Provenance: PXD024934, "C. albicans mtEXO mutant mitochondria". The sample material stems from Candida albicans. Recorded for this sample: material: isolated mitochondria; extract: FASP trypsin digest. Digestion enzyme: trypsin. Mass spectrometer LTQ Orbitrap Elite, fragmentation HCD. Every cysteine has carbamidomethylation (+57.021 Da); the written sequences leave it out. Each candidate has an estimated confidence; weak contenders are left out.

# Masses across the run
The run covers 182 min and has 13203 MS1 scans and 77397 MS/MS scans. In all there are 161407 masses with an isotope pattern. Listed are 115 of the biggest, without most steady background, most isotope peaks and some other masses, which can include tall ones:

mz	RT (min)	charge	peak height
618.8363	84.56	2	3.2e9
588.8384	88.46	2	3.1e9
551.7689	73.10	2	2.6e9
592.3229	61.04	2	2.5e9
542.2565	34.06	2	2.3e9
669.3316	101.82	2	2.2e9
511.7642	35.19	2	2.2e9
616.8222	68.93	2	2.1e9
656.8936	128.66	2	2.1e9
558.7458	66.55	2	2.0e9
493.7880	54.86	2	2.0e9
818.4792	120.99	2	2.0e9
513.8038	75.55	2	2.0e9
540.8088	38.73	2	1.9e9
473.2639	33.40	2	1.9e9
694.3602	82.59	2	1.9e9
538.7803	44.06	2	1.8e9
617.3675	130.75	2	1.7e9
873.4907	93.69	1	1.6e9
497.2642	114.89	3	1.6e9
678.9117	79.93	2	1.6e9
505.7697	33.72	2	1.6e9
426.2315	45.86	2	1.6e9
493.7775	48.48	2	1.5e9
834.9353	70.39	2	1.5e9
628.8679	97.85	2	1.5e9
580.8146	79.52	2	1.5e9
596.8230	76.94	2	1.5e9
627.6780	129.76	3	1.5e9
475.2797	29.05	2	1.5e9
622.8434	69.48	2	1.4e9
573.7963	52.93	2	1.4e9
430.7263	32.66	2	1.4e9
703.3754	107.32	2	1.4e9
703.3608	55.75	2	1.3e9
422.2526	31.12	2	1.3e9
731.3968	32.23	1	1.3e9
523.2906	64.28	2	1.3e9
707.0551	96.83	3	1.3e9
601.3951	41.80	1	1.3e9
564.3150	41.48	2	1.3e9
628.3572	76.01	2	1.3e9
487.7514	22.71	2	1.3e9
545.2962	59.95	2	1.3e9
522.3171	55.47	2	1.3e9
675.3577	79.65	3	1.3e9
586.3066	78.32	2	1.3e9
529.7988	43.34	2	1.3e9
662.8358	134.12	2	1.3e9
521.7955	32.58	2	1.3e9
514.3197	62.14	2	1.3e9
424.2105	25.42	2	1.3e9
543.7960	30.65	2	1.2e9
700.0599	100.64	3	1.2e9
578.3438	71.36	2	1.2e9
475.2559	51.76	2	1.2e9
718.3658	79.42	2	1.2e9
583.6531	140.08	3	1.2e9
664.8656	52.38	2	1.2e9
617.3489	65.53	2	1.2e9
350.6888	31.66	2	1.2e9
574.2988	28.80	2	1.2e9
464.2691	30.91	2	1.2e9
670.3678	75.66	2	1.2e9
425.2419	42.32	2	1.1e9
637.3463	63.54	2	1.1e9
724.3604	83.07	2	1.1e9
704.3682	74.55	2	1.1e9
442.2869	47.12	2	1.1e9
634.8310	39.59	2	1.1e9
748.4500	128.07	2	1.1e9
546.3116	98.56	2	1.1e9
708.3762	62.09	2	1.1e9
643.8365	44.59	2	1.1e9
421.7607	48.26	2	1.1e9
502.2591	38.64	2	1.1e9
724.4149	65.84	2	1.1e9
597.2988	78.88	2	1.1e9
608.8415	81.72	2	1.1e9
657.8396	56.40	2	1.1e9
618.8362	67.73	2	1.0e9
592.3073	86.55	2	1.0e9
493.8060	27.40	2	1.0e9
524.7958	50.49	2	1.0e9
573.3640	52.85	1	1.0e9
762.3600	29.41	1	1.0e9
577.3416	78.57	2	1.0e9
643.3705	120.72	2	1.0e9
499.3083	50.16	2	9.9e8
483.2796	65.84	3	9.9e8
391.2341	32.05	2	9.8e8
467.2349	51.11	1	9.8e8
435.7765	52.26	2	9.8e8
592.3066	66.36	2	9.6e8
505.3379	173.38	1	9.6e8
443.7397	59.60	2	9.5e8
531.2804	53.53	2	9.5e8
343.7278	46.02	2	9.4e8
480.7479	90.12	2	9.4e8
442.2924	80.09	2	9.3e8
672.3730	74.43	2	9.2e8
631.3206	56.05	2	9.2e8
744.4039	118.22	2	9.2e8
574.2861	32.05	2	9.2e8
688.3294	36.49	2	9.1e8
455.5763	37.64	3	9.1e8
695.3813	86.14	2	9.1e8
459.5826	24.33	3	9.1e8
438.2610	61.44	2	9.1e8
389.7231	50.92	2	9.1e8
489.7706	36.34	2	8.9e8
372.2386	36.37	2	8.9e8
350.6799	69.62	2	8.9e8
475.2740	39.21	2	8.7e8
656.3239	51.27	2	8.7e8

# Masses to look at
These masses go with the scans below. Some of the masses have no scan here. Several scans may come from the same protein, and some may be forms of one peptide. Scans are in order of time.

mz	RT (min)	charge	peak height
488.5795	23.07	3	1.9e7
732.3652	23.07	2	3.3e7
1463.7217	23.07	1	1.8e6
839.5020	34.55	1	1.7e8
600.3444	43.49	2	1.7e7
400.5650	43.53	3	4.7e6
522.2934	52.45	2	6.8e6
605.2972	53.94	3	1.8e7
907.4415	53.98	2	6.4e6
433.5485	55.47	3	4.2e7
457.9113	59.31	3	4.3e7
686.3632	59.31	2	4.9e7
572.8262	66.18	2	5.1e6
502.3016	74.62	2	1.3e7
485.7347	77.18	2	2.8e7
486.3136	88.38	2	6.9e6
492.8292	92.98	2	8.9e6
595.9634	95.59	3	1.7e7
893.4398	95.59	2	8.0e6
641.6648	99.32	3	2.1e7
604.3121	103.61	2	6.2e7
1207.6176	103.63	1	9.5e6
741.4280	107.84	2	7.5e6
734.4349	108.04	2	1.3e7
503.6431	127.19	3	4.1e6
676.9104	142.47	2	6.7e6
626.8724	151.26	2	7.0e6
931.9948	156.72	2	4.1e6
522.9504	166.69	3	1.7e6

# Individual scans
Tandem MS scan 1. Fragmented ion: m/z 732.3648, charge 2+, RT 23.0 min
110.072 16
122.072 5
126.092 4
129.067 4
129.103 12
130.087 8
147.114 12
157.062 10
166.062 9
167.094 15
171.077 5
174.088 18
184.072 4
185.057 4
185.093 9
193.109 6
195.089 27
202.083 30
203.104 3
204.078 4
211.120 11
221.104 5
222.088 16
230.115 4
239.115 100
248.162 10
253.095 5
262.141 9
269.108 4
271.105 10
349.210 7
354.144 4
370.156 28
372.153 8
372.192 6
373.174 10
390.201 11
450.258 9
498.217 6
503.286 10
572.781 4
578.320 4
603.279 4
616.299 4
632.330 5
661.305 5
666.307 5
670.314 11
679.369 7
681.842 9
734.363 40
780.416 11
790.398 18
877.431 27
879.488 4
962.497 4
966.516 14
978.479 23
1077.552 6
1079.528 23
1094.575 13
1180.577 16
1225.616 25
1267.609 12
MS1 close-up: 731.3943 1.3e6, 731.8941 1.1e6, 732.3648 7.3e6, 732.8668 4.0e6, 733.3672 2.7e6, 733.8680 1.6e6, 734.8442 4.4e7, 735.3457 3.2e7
Rank 1: THMQSVTTQTTTK
Estimated probability: 0.99
Source protein: Eukaryotic translation initiation factor 3 subunit A (RPG1A, Q59PL9)
Fragment assignments:
110.072 Imm-H
129.103 y1-H2O
130.087 y1-NH3
147.114 y1
185.093 int TT-H2O
203.104 int TT
211.120 a2
221.104 b2-H2O
230.115 int TQ
239.115 b2
248.162 y2
269.108 int HM
349.210 y3
370.156 b3
450.258 y4
498.217 b4
578.320 y5
666.307 b6-H2O
679.369 y6
681.842 y12 2+
780.416 y7
879.488 y8
966.516 y9
1077.552 y10-NH3
1094.575 y10
1225.616 y11

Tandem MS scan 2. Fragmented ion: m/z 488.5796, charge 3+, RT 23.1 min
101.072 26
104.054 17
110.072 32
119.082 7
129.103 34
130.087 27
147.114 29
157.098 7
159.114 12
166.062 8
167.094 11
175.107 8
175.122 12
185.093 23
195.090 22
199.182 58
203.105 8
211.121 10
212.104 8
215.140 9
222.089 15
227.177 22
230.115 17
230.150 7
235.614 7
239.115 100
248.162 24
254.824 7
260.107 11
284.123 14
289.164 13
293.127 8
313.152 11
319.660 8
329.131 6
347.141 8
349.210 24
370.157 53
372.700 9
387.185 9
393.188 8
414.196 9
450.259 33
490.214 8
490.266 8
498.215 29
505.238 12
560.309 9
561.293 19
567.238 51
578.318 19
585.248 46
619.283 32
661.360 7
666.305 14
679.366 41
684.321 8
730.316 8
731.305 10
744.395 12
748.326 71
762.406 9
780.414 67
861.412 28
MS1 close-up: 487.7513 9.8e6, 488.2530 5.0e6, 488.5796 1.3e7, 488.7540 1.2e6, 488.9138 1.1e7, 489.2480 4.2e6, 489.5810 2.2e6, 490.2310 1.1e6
Same neutral mass as scan 1, in a different charge state and at about the same time. The peaks in common include scan 1's b4, y1, y2, y3, y4, y5, y6 and y7.
Rank 1: THMQSVTTQTTTK
Estimated probability: 0.99
Source protein: Eukaryotic translation initiation factor 3 subunit A (RPG1A, Q59PL9)
Fragment assignments:
101.072 Imm-Q
104.054 Imm-M
110.072 Imm-H
129.103 y1-H2O
130.087 y1-NH3
147.114 y1
175.107 y3 2+
185.093 int TT-H2O
203.105 int TT
211.121 a2
212.104 int TQ-H2O
230.115 int TQ
230.150 y2-H2O
239.115 b2
248.162 y2
260.107 int MQ
284.123 b5-H2O 2+
293.127 b5 2+
329.131 int MQS-H2O
347.141 int MQS
349.210 y3
370.157 b3
393.188 b7 2+
450.259 y4
498.215 b4
560.309 y5-H2O
561.293 y5-NH3
567.238 b5-H2O
578.318 y5
585.248 b5
661.360 y6-H2O
666.305 b6-H2O
679.366 y6
684.321 b6
762.406 y7-H2O
780.414 y7
Another precursor seems to contribute: ILENSEGGR [z=2] - y1 175.122, b2 227.177, y3 289.164, y5 505.238, y6 619.283, y7 748.326, y8 861.412

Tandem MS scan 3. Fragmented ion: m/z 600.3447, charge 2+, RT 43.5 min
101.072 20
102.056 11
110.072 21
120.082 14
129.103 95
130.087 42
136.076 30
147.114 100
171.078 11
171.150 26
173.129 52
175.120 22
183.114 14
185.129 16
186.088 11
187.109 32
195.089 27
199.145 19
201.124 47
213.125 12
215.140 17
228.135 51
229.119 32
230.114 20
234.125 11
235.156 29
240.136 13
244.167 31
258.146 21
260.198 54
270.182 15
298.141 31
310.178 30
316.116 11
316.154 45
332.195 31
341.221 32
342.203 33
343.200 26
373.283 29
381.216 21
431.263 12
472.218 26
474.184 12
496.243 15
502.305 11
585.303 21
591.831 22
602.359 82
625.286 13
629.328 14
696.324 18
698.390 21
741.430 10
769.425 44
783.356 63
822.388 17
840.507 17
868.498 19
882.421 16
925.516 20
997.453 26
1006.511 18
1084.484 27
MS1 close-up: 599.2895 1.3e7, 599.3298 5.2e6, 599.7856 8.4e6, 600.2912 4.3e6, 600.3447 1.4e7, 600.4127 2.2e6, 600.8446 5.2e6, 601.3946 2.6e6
Rank 1: RAEDLIAVGQK
Estimated probability: 0.99
Source protein: Eukaryotic translation initiation factor 3 subunit A (RPG1A, Q59PL9)
Fragment assignments:
101.072 Imm-Q
102.056 Imm-E
129.103 y1-H2O
130.087 y1-NH3
147.114 y1
228.135 int AVG
258.146 y2-NH3
316.116 int AED
332.195 y3
341.221 int IAVG
342.203 int DLI
431.263 y4
472.218 b4
502.305 y5
585.303 b5
591.831 prec-NH3 2+
698.390 b6
741.430 a7
769.425 b7
868.498 b8
925.516 b9
Another precursor seems to contribute: LSDVSAEDAYK [z=2] - b2 201.124, y2 310.178, b3 316.154, y3 381.216, y4 496.243, y5 625.286, y6 696.324, y7 783.356, y8 882.421, y9 997.453, y10 1084.484

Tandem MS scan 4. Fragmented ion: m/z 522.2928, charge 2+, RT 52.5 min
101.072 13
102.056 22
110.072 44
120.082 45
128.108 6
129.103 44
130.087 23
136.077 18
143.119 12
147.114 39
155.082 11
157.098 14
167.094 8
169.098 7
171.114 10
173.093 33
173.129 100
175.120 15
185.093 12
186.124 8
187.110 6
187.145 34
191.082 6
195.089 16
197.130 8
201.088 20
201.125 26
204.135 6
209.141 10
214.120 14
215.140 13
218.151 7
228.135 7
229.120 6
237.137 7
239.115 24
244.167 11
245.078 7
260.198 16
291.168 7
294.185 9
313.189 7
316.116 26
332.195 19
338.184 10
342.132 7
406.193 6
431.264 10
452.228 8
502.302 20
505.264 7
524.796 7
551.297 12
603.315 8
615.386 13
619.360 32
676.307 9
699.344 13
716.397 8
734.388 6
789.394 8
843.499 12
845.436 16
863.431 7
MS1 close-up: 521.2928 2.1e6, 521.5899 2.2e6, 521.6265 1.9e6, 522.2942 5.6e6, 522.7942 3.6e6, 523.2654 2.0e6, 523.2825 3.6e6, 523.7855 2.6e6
Relative to scan 3, this peptide measures about 156.10 Da lighter. Recurring here: that scan's y1, y3, y4 and y5. Moved by the same mass: that scan's b4 to 316.116 (b3 here).
Rank 1: AEDLIAVGQK
Estimated probability: 0.99
Source protein: Eukaryotic translation initiation factor 3 subunit A (RPG1A, Q59PL9)
Fragment assignments:
101.072 Imm-Q
102.056 Imm-E
129.103 y1-H2O
130.087 y1-NH3
147.114 y1
173.093 a2
201.088 b2
228.135 int AVG
316.116 b3
332.195 y3
431.264 y4
502.302 y5
615.386 y6
843.499 y8
Another precursor seems to contribute: THVNVVVIGHVDSGK [z=3] - y2 204.135, b2 239.115, y3 291.168, b3 338.184, y4 406.193, b4 452.228, y5 505.264, b5 551.297, y7 699.344

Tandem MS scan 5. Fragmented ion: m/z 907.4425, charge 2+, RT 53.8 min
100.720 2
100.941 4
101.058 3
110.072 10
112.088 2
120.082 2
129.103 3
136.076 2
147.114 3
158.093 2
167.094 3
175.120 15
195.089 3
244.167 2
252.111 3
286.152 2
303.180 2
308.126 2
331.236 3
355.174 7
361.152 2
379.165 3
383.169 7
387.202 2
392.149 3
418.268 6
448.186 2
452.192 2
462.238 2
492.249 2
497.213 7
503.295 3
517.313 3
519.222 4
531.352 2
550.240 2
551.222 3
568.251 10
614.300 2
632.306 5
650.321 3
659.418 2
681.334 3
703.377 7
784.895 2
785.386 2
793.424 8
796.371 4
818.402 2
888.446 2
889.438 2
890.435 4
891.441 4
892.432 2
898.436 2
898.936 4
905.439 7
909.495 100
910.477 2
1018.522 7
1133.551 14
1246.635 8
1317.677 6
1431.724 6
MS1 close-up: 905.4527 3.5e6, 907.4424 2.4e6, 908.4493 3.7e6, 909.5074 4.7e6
Rank 1: TSGHNAIDLSDAETVQR
Estimated probability: 0.99
Source protein: Eukaryotic translation initiation factor 3 subunit A (RPG1A, Q59PL9)
Fragment assignments:
110.072 Imm-H
112.088 Imm-R-NH3
158.093 y1-NH3
167.094 int GH-CO
175.120 y1
195.089 int GH
252.111 int HN
286.152 y2-NH3
303.180 y2
355.174 a4
383.169 b4
497.213 b5
503.295 y4
550.240 b6-H2O
551.222 b6-NH3
568.251 b6
681.334 b7
703.377 y6
784.895 y14 2+
796.371 b8
818.402 y7
891.441 b9-H2O
898.436 prec-H2O 2+
898.936 prec-NH3 2+
905.439 y8
1018.522 y9
1133.551 y10
1246.635 y11
1317.677 y12
1431.724 y13

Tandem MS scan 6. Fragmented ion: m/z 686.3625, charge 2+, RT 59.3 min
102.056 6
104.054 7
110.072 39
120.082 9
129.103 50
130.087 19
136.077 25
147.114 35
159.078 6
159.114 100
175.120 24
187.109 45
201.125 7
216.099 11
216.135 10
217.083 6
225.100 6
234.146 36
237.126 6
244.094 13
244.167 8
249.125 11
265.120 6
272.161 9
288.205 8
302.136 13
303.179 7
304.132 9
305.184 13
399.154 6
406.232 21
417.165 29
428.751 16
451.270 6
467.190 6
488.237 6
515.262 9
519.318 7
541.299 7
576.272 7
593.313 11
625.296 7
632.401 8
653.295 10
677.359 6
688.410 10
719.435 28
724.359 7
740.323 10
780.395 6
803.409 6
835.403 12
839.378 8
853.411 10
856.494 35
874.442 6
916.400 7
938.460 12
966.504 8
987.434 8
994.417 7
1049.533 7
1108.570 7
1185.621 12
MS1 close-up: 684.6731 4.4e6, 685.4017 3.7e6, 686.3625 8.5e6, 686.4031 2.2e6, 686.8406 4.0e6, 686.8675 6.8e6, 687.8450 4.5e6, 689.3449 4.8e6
Rank 1: SVDDVHSLITASK
Estimated probability: 0.99
Source protein: Eukaryotic translation initiation factor 3 subunit A (RPG1A, Q59PL9)
Fragment assignments:
110.072 Imm-H
129.103 y1-H2O
130.087 y1-NH3
147.114 y1
159.078 int AS
159.114 a2
187.109 b2
201.125 int SL
216.135 y2-H2O
225.100 int HS
234.146 y2
302.136 b3
305.184 y3
399.154 b4-H2O
406.232 y4
417.165 b4
428.751 y8 2+
451.270 int HSLI
467.190 int DDVH
519.318 y5
593.313 y11 2+
625.296 a6
632.401 y6
653.295 b6
677.359 prec-H2O 2+
719.435 y7
740.323 b7
835.403 b8-H2O
853.411 b8
856.494 y8
966.504 b9
1049.533 b10-H2O
1185.621 y11

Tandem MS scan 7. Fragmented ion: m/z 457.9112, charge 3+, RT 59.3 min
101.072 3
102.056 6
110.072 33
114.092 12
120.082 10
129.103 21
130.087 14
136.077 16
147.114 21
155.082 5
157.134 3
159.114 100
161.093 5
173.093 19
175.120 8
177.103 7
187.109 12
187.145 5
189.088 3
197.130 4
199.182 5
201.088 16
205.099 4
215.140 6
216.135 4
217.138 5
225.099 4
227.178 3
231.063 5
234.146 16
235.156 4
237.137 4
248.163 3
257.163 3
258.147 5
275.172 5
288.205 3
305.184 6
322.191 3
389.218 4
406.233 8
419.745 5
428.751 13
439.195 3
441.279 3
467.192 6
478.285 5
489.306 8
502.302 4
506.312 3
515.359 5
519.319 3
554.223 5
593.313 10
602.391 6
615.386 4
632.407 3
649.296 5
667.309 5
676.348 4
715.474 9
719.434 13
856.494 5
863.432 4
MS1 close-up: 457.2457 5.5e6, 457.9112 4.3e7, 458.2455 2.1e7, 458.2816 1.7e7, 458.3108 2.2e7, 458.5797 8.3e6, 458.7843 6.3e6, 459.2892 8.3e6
Same neutral mass as scan 6, in a different charge state and at about the same time. Recurring here: scan 6's y3, y4, y5, y6, y7, y8, y8 2+ and y11 2+.
Rank 1: SVDDVHSLITASK
Estimated probability: 0.99
Source protein: Eukaryotic translation initiation factor 3 subunit A (RPG1A, Q59PL9)
Fragment assignments:
110.072 Imm-H
129.103 y1-H2O
130.087 y1-NH3
147.114 y1
155.082 int TA-H2O
159.114 a2
173.093 int TA
187.109 b2
187.145 int IT-CO
197.130 int IT-H2O
199.182 int LI-CO
215.140 int IT
216.135 y2-H2O
225.099 int HS
227.178 int LI
231.063 int DD
234.146 y2
237.137 int VH
305.184 y3
406.233 y4
419.745 y8-H2O 2+
428.751 y8 2+
439.195 int DVHS
467.192 int DDVH
478.285 y9 2+
519.319 y5
593.313 y11 2+
632.407 y6
719.434 y7
856.494 y8

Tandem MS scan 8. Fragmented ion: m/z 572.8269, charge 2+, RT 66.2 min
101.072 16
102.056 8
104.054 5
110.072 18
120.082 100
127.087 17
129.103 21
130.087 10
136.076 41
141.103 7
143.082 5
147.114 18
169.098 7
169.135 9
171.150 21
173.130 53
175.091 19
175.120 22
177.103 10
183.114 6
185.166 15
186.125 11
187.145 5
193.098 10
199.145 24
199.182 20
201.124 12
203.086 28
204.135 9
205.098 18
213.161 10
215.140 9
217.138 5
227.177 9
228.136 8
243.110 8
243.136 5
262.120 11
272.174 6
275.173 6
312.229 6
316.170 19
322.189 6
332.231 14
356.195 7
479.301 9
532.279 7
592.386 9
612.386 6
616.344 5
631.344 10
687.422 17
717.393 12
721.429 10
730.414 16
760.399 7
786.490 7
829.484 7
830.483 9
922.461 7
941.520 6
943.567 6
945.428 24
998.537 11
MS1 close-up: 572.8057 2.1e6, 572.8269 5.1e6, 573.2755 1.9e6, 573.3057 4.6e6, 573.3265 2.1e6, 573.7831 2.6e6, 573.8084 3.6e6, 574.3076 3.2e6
Rank 1: AMLVVVEQAGK
Estimated probability: 0.99
Source protein: Gcn1p (GCN1, A0A1D8PIR2)
Fragment assignments:
101.072 Imm-Q
102.056 Imm-E
104.054 Imm-M
129.103 y1-H2O
130.087 y1-NH3
147.114 y1
175.091 a2
186.125 y2-H2O
203.086 b2
204.135 y2
275.173 y3
316.170 b3
532.279 y5
631.344 y6
730.414 y7
829.484 y8
941.520 b9
998.537 b10

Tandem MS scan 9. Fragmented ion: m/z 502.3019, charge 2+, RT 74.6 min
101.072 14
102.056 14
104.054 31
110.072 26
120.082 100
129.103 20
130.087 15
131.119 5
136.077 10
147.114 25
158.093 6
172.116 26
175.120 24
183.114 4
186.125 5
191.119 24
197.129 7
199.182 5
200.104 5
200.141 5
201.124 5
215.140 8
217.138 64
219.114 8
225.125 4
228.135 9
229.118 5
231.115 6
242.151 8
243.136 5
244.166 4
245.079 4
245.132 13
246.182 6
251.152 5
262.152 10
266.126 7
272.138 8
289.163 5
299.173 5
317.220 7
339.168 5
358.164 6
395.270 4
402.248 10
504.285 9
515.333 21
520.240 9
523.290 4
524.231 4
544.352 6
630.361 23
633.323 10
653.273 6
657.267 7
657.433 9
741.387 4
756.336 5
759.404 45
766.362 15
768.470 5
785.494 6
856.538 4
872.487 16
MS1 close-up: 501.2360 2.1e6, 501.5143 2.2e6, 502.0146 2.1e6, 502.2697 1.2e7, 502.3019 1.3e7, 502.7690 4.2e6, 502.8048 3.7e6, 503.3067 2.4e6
Rank 1: FAQLNIAVK
Estimated probability: 0.99
Source protein: Eukaryotic translation initiation factor 3 subunit A (RPG1A, Q59PL9)
Fragment assignments:
101.072 Imm-Q
120.082 Imm-F
129.103 y1-H2O
130.087 y1-NH3
147.114 y1
191.119 a2
219.114 b2
246.182 y2
299.173 int NIA
317.220 y3
544.352 y5
657.433 y6
768.470 y7-NH3
785.494 y7
856.538 y8
Another precursor seems to contribute: MLEDIINR [z=2] - y1 175.120, b2 245.132, y2 289.163, y3 402.248, y4 515.333, y5 630.361, y6 759.404, y7 872.487

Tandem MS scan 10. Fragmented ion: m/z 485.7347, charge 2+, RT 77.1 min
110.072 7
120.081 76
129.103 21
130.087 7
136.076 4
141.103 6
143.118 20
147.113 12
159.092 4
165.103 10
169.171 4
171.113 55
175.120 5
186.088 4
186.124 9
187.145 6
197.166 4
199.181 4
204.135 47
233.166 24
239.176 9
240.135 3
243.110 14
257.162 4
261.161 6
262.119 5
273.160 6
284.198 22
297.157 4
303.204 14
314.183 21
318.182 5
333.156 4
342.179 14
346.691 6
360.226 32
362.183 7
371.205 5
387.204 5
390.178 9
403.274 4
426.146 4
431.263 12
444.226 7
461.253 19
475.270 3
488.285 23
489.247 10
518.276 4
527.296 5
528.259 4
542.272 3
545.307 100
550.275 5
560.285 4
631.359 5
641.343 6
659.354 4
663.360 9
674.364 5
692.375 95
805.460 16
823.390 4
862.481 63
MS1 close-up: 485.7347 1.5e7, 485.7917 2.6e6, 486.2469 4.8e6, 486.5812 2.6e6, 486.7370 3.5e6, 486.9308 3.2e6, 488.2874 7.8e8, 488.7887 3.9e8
Rank 1: FCLNFNR
Estimated probability: 0.70
Source protein: Eukaryotic translation initiation factor 3 subunit A (RPG1A, Q59PL9), if the peptide is right
Fragment assignments:
120.081 Imm-F
175.120 y1
550.275 y4
663.360 y5
823.390 y6

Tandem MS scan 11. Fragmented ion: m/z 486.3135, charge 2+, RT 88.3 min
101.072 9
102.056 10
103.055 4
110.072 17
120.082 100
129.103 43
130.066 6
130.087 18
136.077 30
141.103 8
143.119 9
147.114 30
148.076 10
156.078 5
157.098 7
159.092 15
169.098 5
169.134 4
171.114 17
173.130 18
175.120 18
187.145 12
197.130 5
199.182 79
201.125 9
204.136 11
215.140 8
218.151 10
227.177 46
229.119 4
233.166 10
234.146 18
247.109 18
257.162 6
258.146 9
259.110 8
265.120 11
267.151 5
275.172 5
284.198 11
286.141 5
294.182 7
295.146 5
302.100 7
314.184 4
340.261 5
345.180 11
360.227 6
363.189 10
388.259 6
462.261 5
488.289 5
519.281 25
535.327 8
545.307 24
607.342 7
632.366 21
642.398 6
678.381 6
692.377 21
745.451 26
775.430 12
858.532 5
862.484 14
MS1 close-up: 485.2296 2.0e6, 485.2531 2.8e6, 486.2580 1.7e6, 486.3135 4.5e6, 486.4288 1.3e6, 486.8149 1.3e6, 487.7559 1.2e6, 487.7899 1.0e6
Rank 1: LLLLGVESK
Estimated probability: 0.99
Source protein: Gcn1p (GCN1, A0A1D8PIR2)
Fragment assignments:
102.056 Imm-E
129.103 y1-H2O
130.087 y1-NH3
147.114 y1
199.182 a2
227.177 b2
234.146 y2
284.198 int LLG
286.141 int GVE
340.261 b3
345.180 y3-H2O
363.189 y3
462.261 y4
519.281 y5
632.366 y6
745.451 y7
858.532 y8

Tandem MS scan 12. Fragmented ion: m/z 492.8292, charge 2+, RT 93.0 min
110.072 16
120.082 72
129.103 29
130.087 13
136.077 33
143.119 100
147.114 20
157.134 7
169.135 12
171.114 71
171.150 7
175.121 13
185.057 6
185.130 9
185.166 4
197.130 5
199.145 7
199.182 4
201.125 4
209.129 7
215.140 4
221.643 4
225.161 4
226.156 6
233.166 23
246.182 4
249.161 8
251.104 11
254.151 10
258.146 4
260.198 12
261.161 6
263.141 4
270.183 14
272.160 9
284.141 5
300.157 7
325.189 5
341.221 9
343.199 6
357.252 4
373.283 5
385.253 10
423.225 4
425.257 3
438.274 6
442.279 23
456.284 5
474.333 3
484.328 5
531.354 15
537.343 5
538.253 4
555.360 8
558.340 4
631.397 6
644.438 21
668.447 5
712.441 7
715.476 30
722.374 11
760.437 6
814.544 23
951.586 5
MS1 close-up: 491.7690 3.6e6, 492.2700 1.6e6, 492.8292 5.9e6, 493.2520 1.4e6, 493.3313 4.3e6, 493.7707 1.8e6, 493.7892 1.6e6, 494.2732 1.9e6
Rank 1: AVVALGTLIK
Estimated probability: 0.99
Source protein: Gcn1p (GCN1, A0A1D8PIR2)
Fragment assignments:
129.103 y1-H2O
130.087 y1-NH3
143.119 a2
147.114 y1
157.134 int AL-CO
171.114 b2
171.150 int VV-CO
185.130 int AL
197.130 int TL-H2O
199.145 int VV
215.140 int TL
254.151 int LGT-H2O
260.198 y2
270.183 b3
272.160 int LGT
341.221 b4
343.199 int ALGT
373.283 y3
474.333 y4
531.354 y5
644.438 y6
715.476 y7
814.544 y8

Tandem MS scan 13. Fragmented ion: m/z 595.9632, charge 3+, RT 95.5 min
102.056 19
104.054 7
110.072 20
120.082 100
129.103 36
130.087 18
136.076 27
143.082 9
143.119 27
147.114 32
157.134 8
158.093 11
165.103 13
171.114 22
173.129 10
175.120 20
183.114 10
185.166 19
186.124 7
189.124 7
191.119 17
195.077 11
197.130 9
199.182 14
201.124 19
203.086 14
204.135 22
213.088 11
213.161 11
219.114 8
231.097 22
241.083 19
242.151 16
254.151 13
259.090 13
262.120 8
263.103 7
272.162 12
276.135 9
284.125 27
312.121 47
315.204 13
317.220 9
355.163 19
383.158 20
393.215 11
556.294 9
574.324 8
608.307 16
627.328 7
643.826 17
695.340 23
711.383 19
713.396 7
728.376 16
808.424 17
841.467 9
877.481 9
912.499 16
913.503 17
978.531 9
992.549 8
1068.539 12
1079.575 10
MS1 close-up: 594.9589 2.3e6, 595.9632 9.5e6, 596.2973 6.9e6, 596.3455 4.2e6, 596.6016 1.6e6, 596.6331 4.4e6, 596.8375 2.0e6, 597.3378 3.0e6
Rank 1: EEAAVAFDELHQELGK
Estimated probability: 0.99
Source protein: Gcn1p (GCN1, A0A1D8PIR2)
Fragment assignments:
102.056 a1
110.072 Imm-H
120.082 Imm-F
129.103 y1-H2O
130.087 y1-NH3
147.114 y1
186.124 y2-H2O
204.135 y2
231.097 a2
241.083 b2-H2O
242.151 int AAV
312.121 b3-H2O
317.220 y3
383.158 b4-H2O
574.324 y5
608.307 y10 2+
643.826 y11 2+
711.383 y6
1068.539 y9
Another precursor seems to contribute: ISALIYEEVR [z=2] - y1 175.120, b2 201.124, b3 272.162, y5 695.340, y6 808.424, y8 992.549, y9 1079.575

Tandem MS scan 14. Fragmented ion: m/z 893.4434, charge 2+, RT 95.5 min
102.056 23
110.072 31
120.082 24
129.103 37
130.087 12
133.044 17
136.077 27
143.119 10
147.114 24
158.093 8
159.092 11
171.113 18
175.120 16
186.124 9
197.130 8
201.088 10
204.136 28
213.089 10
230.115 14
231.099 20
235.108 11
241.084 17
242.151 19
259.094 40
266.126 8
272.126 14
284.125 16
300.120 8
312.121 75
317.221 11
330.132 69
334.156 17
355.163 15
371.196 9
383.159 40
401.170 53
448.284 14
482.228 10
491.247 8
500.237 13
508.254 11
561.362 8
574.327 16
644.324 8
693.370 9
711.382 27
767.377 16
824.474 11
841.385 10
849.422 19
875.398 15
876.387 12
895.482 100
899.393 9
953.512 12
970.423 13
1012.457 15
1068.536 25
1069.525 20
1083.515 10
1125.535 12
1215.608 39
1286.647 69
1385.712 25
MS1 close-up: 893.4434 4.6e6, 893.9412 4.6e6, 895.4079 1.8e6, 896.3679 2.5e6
Same neutral mass as scan 13, at another charge and at about the same time. Recurring here: scan 13's y1, y2, y3, y5, y6 and y9.
Rank 1: EEAAVAFDELHQELGK
Estimated probability: 0.99
Source protein: Gcn1p (GCN1, A0A1D8PIR2)
Fragment assignments:
102.056 a1
110.072 Imm-H
120.082 Imm-F
129.103 y1-H2O
130.087 y1-NH3
143.119 int AV-CO
147.114 y1
171.113 int AV
186.124 y2-H2O
201.088 int EA
204.136 y2
231.099 a2
241.084 b2-H2O
242.151 int AAV
259.094 b2
266.126 int HQ
272.126 int EAA
312.121 b3-H2O
317.221 y3
330.132 b3
371.196 int QEL
383.159 b4-H2O
401.170 b4
482.228 b5-H2O
500.237 b5
508.254 int ELHQ
574.327 y5
711.382 y6
824.474 y7
953.512 y8
1068.536 y9
1215.608 y10
1286.647 y11
1385.712 y12

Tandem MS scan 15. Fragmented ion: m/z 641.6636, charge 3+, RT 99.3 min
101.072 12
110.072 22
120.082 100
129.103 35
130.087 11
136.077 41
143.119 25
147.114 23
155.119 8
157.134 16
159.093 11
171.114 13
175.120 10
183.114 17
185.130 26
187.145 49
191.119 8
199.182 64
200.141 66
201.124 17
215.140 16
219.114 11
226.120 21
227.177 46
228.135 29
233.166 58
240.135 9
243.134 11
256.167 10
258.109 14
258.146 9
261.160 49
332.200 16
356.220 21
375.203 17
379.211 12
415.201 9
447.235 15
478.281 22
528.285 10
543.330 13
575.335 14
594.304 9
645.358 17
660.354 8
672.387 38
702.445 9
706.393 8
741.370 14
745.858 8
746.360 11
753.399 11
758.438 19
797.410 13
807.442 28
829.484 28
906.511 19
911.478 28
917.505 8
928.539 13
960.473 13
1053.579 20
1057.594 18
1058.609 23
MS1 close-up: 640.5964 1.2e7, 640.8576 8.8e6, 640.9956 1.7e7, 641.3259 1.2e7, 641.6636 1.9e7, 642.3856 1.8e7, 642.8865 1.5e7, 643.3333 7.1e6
Rank 1: IFAVSDNTLYHAAAWNK selected as M+2
Estimated probability: 0.95
Source protein: Eukaryotic translation initiation factor 3 subunit A (RPG1A, Q59PL9)
Fragment assignments:
110.072 Imm-H
120.082 Imm-F
129.103 y1-H2O
130.087 y1-NH3
136.077 Imm-Y
147.114 y1
159.093 Imm-W
233.166 a2
240.135 int AVS-H2O
258.146 int AVS
261.160 b2
332.200 b3
447.235 y3
660.354 y6
745.858 y13 2+
746.360 y13 2+ M+1
797.410 y7
960.473 y8

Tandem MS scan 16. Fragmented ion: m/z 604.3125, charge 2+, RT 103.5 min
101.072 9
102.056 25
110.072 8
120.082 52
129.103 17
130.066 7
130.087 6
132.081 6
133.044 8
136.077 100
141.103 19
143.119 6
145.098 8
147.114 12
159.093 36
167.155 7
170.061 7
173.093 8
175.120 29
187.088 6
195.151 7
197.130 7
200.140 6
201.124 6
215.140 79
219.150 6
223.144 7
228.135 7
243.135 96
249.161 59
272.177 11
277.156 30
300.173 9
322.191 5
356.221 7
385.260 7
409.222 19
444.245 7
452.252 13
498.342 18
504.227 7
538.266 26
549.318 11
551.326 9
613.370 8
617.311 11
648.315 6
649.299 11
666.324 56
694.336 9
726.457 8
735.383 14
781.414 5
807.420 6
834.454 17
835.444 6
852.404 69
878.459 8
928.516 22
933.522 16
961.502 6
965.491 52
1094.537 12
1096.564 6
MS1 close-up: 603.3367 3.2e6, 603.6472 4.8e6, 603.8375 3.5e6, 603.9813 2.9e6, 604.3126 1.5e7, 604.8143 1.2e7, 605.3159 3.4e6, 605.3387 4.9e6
Rank 1: LELWQESFR
Estimated probability: 0.99
Source protein: Eukaryotic translation initiation factor 3 subunit A (RPG1A, Q59PL9)
Fragment assignments:
101.072 Imm-Q
102.056 Imm-E
120.082 Imm-F
159.093 Imm-W
175.120 y1
215.140 a2
243.135 b2
272.177 int LW-CO
300.173 int LW
322.191 y2
356.221 b3
409.222 y3
538.266 y4
648.315 y5-H2O
649.299 y5-NH3
666.324 y5
852.404 y6
965.491 y7
1094.537 y8

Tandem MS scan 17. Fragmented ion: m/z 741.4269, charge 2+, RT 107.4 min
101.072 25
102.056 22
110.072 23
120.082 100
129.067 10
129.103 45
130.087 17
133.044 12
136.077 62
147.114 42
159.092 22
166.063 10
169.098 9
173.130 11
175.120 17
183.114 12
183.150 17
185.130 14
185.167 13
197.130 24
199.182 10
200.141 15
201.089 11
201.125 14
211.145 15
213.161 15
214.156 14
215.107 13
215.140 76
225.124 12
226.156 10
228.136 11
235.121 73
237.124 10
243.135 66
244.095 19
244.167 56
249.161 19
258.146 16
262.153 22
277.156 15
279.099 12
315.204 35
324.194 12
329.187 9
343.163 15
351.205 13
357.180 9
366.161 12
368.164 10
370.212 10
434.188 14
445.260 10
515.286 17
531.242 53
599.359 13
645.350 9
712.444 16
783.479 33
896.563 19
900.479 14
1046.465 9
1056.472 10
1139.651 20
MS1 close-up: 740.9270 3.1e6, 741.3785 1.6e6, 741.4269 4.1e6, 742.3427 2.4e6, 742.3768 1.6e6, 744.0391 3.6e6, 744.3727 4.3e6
Rank 1: ELVDQLALNAVAPK selected as M+1
Estimated probability: 0.99
Source protein: Gcn1p (GCN1, A0A1D8PIR2)
Fragment assignments:
101.072 Imm-Q
102.056 a1
129.103 y1-H2O
130.087 y1-NH3
147.114 y1
215.140 a2
225.124 b2-H2O
226.156 y2-H2O
243.135 b2
244.167 y2
315.204 y3
324.194 b3-H2O
343.163 int VDQ
357.180 int DQL
370.212 int ALNA
599.359 y6
712.444 y7
783.479 y8
896.563 y9
1139.651 y11

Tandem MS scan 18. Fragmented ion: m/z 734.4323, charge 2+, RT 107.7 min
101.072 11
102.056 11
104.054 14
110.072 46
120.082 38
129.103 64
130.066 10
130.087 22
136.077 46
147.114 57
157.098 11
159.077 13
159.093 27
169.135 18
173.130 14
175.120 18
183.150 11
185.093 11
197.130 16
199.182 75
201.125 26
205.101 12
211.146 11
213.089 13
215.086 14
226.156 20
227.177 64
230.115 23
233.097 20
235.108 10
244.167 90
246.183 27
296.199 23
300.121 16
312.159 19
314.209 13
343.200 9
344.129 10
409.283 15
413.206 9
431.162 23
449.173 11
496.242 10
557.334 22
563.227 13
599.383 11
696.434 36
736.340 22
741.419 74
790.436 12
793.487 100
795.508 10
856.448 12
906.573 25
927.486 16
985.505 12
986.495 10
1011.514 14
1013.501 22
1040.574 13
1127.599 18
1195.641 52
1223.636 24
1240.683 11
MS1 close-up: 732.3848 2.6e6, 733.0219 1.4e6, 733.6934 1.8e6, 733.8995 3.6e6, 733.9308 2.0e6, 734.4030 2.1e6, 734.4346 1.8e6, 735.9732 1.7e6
Rank 1: LILSLADPSPDVVK selected as M+1
Estimated probability: 0.99
Source protein: Gcn1p (GCN1, A0A1D8PIR2)
Fragment assignments:
129.103 y1-H2O
130.087 y1-NH3
147.114 y1
199.182 a2
227.177 b2
246.183 y2
296.199 int ILS-H2O
300.121 int DPS
312.159 int PDV
314.209 int ILS
409.283 b4-H2O
496.242 int PSPDV
557.334 y5
741.419 y7
856.448 y8
927.486 y9
1040.574 y10
1127.599 y11
1240.683 y12

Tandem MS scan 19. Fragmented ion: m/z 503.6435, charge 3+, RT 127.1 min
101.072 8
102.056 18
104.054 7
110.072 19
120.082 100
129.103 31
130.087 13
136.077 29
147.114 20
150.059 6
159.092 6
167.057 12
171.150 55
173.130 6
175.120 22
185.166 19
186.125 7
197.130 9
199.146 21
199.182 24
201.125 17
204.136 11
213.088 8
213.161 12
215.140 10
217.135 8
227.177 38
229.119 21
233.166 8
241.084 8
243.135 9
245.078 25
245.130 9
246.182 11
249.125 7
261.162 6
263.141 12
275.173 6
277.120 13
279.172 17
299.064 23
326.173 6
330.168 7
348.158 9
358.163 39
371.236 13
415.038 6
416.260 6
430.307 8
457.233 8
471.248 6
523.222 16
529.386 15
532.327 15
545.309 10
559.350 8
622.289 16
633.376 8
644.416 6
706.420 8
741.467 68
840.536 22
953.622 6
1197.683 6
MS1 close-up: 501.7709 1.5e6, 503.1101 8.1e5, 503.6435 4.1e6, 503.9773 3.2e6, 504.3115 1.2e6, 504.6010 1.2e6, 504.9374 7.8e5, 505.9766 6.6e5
Rank 1: VVIDEIVPDLLKR
Estimated probability: 0.99
Source protein: Gcn1p (GCN1, A0A1D8PIR2)
Fragment assignments:
102.056 Imm-E
171.150 a2
175.120 y1
199.146 b2
326.173 int PDL
358.163 int IDE
371.236 y6 2+
457.233 int VIDE
471.248 int IDEI
529.386 y4
644.416 y5
741.467 y6
840.536 y7
953.622 y8
1197.683 y10

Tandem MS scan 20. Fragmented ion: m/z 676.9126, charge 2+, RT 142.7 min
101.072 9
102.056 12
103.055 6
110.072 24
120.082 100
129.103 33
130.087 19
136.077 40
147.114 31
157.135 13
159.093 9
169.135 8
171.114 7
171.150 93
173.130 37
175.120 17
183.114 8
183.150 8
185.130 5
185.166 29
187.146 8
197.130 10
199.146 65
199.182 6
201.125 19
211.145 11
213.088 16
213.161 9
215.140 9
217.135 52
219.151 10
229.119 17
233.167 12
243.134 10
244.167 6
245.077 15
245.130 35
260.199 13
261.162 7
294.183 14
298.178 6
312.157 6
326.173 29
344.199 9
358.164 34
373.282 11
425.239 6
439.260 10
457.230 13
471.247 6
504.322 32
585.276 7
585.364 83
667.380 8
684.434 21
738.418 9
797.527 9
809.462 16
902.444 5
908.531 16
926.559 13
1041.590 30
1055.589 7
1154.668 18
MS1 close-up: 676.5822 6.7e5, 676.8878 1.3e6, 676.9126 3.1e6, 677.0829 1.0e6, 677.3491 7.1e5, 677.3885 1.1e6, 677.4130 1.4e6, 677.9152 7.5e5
Against scan 19, the neutral mass is about 156.10 Da lighter. Recurring here: that scan's b2. Moved by the same mass: that scan's y4 to 373.282 (y3 here), y6 to 585.364 (y5 here), y7 to 684.434 (y6 here), y10 to 1041.590 (y9 here).
Rank 1: VVIDEIVPDLLK
Estimated probability: 0.90
Source protein: Gcn1p (GCN1, A0A1D8PIR2)
Fragment assignments:
102.056 Imm-E
129.103 y1-H2O
130.087 y1-NH3
147.114 y1
171.150 a2
199.146 b2
260.199 y2
312.157 int VPD
326.173 int PDL
358.164 int IDE
373.282 y3
425.239 int IVPD
439.260 int EIVP
457.230 int VIDE
471.247 int IDEI
585.364 y5
684.434 y6
926.559 y8
1041.590 y9
1154.668 y10

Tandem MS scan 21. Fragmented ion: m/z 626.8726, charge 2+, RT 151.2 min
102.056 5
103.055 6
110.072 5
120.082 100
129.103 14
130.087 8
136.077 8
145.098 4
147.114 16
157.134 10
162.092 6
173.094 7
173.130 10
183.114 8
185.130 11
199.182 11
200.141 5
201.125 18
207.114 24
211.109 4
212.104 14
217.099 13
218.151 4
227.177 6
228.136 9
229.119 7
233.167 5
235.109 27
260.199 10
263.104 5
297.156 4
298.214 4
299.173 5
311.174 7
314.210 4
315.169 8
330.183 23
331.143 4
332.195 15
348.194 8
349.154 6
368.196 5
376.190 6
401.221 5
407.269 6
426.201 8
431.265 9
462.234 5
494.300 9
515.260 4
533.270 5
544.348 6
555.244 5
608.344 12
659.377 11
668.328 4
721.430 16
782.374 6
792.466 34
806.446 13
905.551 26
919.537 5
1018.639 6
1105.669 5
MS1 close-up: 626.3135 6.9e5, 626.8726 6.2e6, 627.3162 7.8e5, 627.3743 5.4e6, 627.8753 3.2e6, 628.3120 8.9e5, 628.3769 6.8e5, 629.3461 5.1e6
Rank 1: FSILAINSFLK
Estimated probability: 0.99
Source protein: Gcn1p (GCN1, A0A1D8PIR2)
Fragment assignments:
120.082 Imm-F
129.103 y1-H2O
130.087 y1-NH3
147.114 y1
157.134 int LA-CO
173.130 int SI-CO
183.114 int SI-H2O
185.130 int LA
199.182 int IL-CO
200.141 int IN-CO
201.125 int SI
207.114 a2
217.099 b2-H2O
227.177 int IL
228.136 int IN
235.109 b2
260.199 y2
297.156 int INS-H2O
298.214 int ILA
299.173 int AIN
314.210 int SIL
315.169 int INS
330.183 b3-H2O
331.143 int NSF-H2O
348.194 b3
349.154 int NSF
407.269 y3
462.234 int INSF
494.300 y4
608.344 y5
721.430 y6
792.466 y7
905.551 y8
1018.639 y9
1105.669 y10

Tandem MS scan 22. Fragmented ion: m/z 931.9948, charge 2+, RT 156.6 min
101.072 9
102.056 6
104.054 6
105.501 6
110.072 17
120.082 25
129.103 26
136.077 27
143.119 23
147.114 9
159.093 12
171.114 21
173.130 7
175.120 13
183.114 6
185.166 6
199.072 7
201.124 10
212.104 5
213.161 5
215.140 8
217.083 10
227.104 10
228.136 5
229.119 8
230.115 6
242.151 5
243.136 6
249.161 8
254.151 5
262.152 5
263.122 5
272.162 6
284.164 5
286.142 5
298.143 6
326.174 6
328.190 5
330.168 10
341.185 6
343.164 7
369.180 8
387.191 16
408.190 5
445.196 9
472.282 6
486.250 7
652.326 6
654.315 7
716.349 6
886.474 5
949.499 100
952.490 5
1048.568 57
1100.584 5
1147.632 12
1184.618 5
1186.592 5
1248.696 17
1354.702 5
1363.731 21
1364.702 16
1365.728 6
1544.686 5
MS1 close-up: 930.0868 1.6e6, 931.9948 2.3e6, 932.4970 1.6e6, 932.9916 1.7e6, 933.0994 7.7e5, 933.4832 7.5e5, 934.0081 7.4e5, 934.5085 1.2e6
Rank 1: GITDLDTVVPSIFACVR
Estimated probability: 0.99
Source protein: Gcn1p (GCN1, A0A1D8PIR2)
Fragment assignments:
120.082 Imm-F
143.119 a2
171.114 b2
173.130 int TV-CO
175.120 y1
183.114 int TV-H2O
199.072 int TD-H2O
201.124 int TV
215.140 int IT
217.083 int TD
229.119 int DL
254.151 b3-H2O
272.162 b3
284.164 int VPS
330.168 int ITD
369.180 b4-H2O
387.191 b4
445.196 int TDLD
652.326 y5
716.349 b7
949.499 y8
1048.568 y9
1147.632 y10
1248.696 y11

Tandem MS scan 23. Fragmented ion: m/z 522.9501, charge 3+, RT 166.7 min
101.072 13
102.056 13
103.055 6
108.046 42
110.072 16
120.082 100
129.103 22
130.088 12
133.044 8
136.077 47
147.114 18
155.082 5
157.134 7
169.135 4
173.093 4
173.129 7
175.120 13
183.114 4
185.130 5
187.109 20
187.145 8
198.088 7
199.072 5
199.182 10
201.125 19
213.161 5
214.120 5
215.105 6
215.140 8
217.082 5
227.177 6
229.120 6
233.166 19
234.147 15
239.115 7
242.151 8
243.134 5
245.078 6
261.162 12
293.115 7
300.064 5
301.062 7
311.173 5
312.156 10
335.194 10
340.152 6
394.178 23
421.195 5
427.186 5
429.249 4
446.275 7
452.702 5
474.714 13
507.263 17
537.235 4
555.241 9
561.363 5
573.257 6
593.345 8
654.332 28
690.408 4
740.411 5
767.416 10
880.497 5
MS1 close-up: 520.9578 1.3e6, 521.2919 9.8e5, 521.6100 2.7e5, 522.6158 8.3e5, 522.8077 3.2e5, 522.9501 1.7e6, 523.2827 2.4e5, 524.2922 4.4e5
Rank 1: EDIQSLLIFLCSK selected as M+1
Estimated probability: 0.90
Fragment assignments:
101.072 Imm-Q
102.056 a1
120.082 Imm-F
129.103 y1-H2O
130.088 y1-NH3
133.044 Imm-C(cam)
147.114 y1
217.082 a2
234.147 y2
245.078 b2
340.152 b3-H2O
394.178 y3
421.195 int FLC
507.263 y4
555.241 b5-H2O
573.257 b5
654.332 y5
767.416 y6
880.497 y7

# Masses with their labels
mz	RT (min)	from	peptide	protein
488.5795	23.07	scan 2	THMQSVTTQTTTK	RPG1A
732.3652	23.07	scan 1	THMQSVTTQTTTK	RPG1A
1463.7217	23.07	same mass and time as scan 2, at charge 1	THMQSVTTQTTTK	RPG1A
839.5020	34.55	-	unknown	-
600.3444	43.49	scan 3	RAEDLIAVGQK	RPG1A
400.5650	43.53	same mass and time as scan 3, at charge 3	RAEDLIAVGQK	RPG1A
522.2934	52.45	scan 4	AEDLIAVGQK	RPG1A
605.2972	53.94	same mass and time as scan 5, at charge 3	TSGHNAIDLSDAETVQR	RPG1A
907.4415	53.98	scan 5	TSGHNAIDLSDAETVQR	RPG1A
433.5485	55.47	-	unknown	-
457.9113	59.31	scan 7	SVDDVHSLITASK	RPG1A
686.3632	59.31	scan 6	SVDDVHSLITASK	RPG1A
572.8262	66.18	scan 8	AMLVVVEQAGK	GCN1
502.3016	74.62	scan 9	FAQLNIAVK	RPG1A
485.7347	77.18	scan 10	FCLNFNR (uncertain)	RPG1A, if the peptide is right
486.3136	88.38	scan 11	LLLLGVESK	GCN1
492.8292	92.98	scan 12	AVVALGTLIK	GCN1
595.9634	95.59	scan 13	EEAAVAFDELHQELGK	GCN1
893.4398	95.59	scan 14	EEAAVAFDELHQELGK	GCN1
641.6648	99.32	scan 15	IFAVSDNTLYHAAAWNK selected as M+2	RPG1A
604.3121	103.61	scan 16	LELWQESFR	RPG1A
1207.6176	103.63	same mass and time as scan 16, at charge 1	LELWQESFR	RPG1A
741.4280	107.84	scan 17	ELVDQLALNAVAPK selected as M+1	GCN1
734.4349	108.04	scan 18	LILSLADPSPDVVK selected as M+1	GCN1
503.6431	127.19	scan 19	VVIDEIVPDLLKR	GCN1
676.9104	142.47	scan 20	VVIDEIVPDLLK	GCN1
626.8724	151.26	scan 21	FSILAINSFLK	GCN1
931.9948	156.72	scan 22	GITDLDTVVPSIFACVR	GCN1
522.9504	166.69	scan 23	EDIQSLLIFLCSK selected as M+1	-

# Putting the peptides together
- Scans 1, 2, 3, 4, 5, 6, 7, 9, 15 and 16: 8 peptides of Eukaryotic translation initiation factor 3 subunit A (RPG1A, Q59PL9). These scans cover residues 18-28, 240-269, 275-305 and 323-339 of its 930 residues. Scan 10 may belong here too.
- Scans 8, 11, 12, 13, 14, 17, 18, 19, 20, 21 and 22: 10 peptides of Gcn1p (GCN1, A0A1D8PIR2). These scans cover residues 1800-1828, 1957-1970, 2118-2127, 2155-2165, 2214-2224, 2262-2284 and 2306-2322 of its 2415 residues.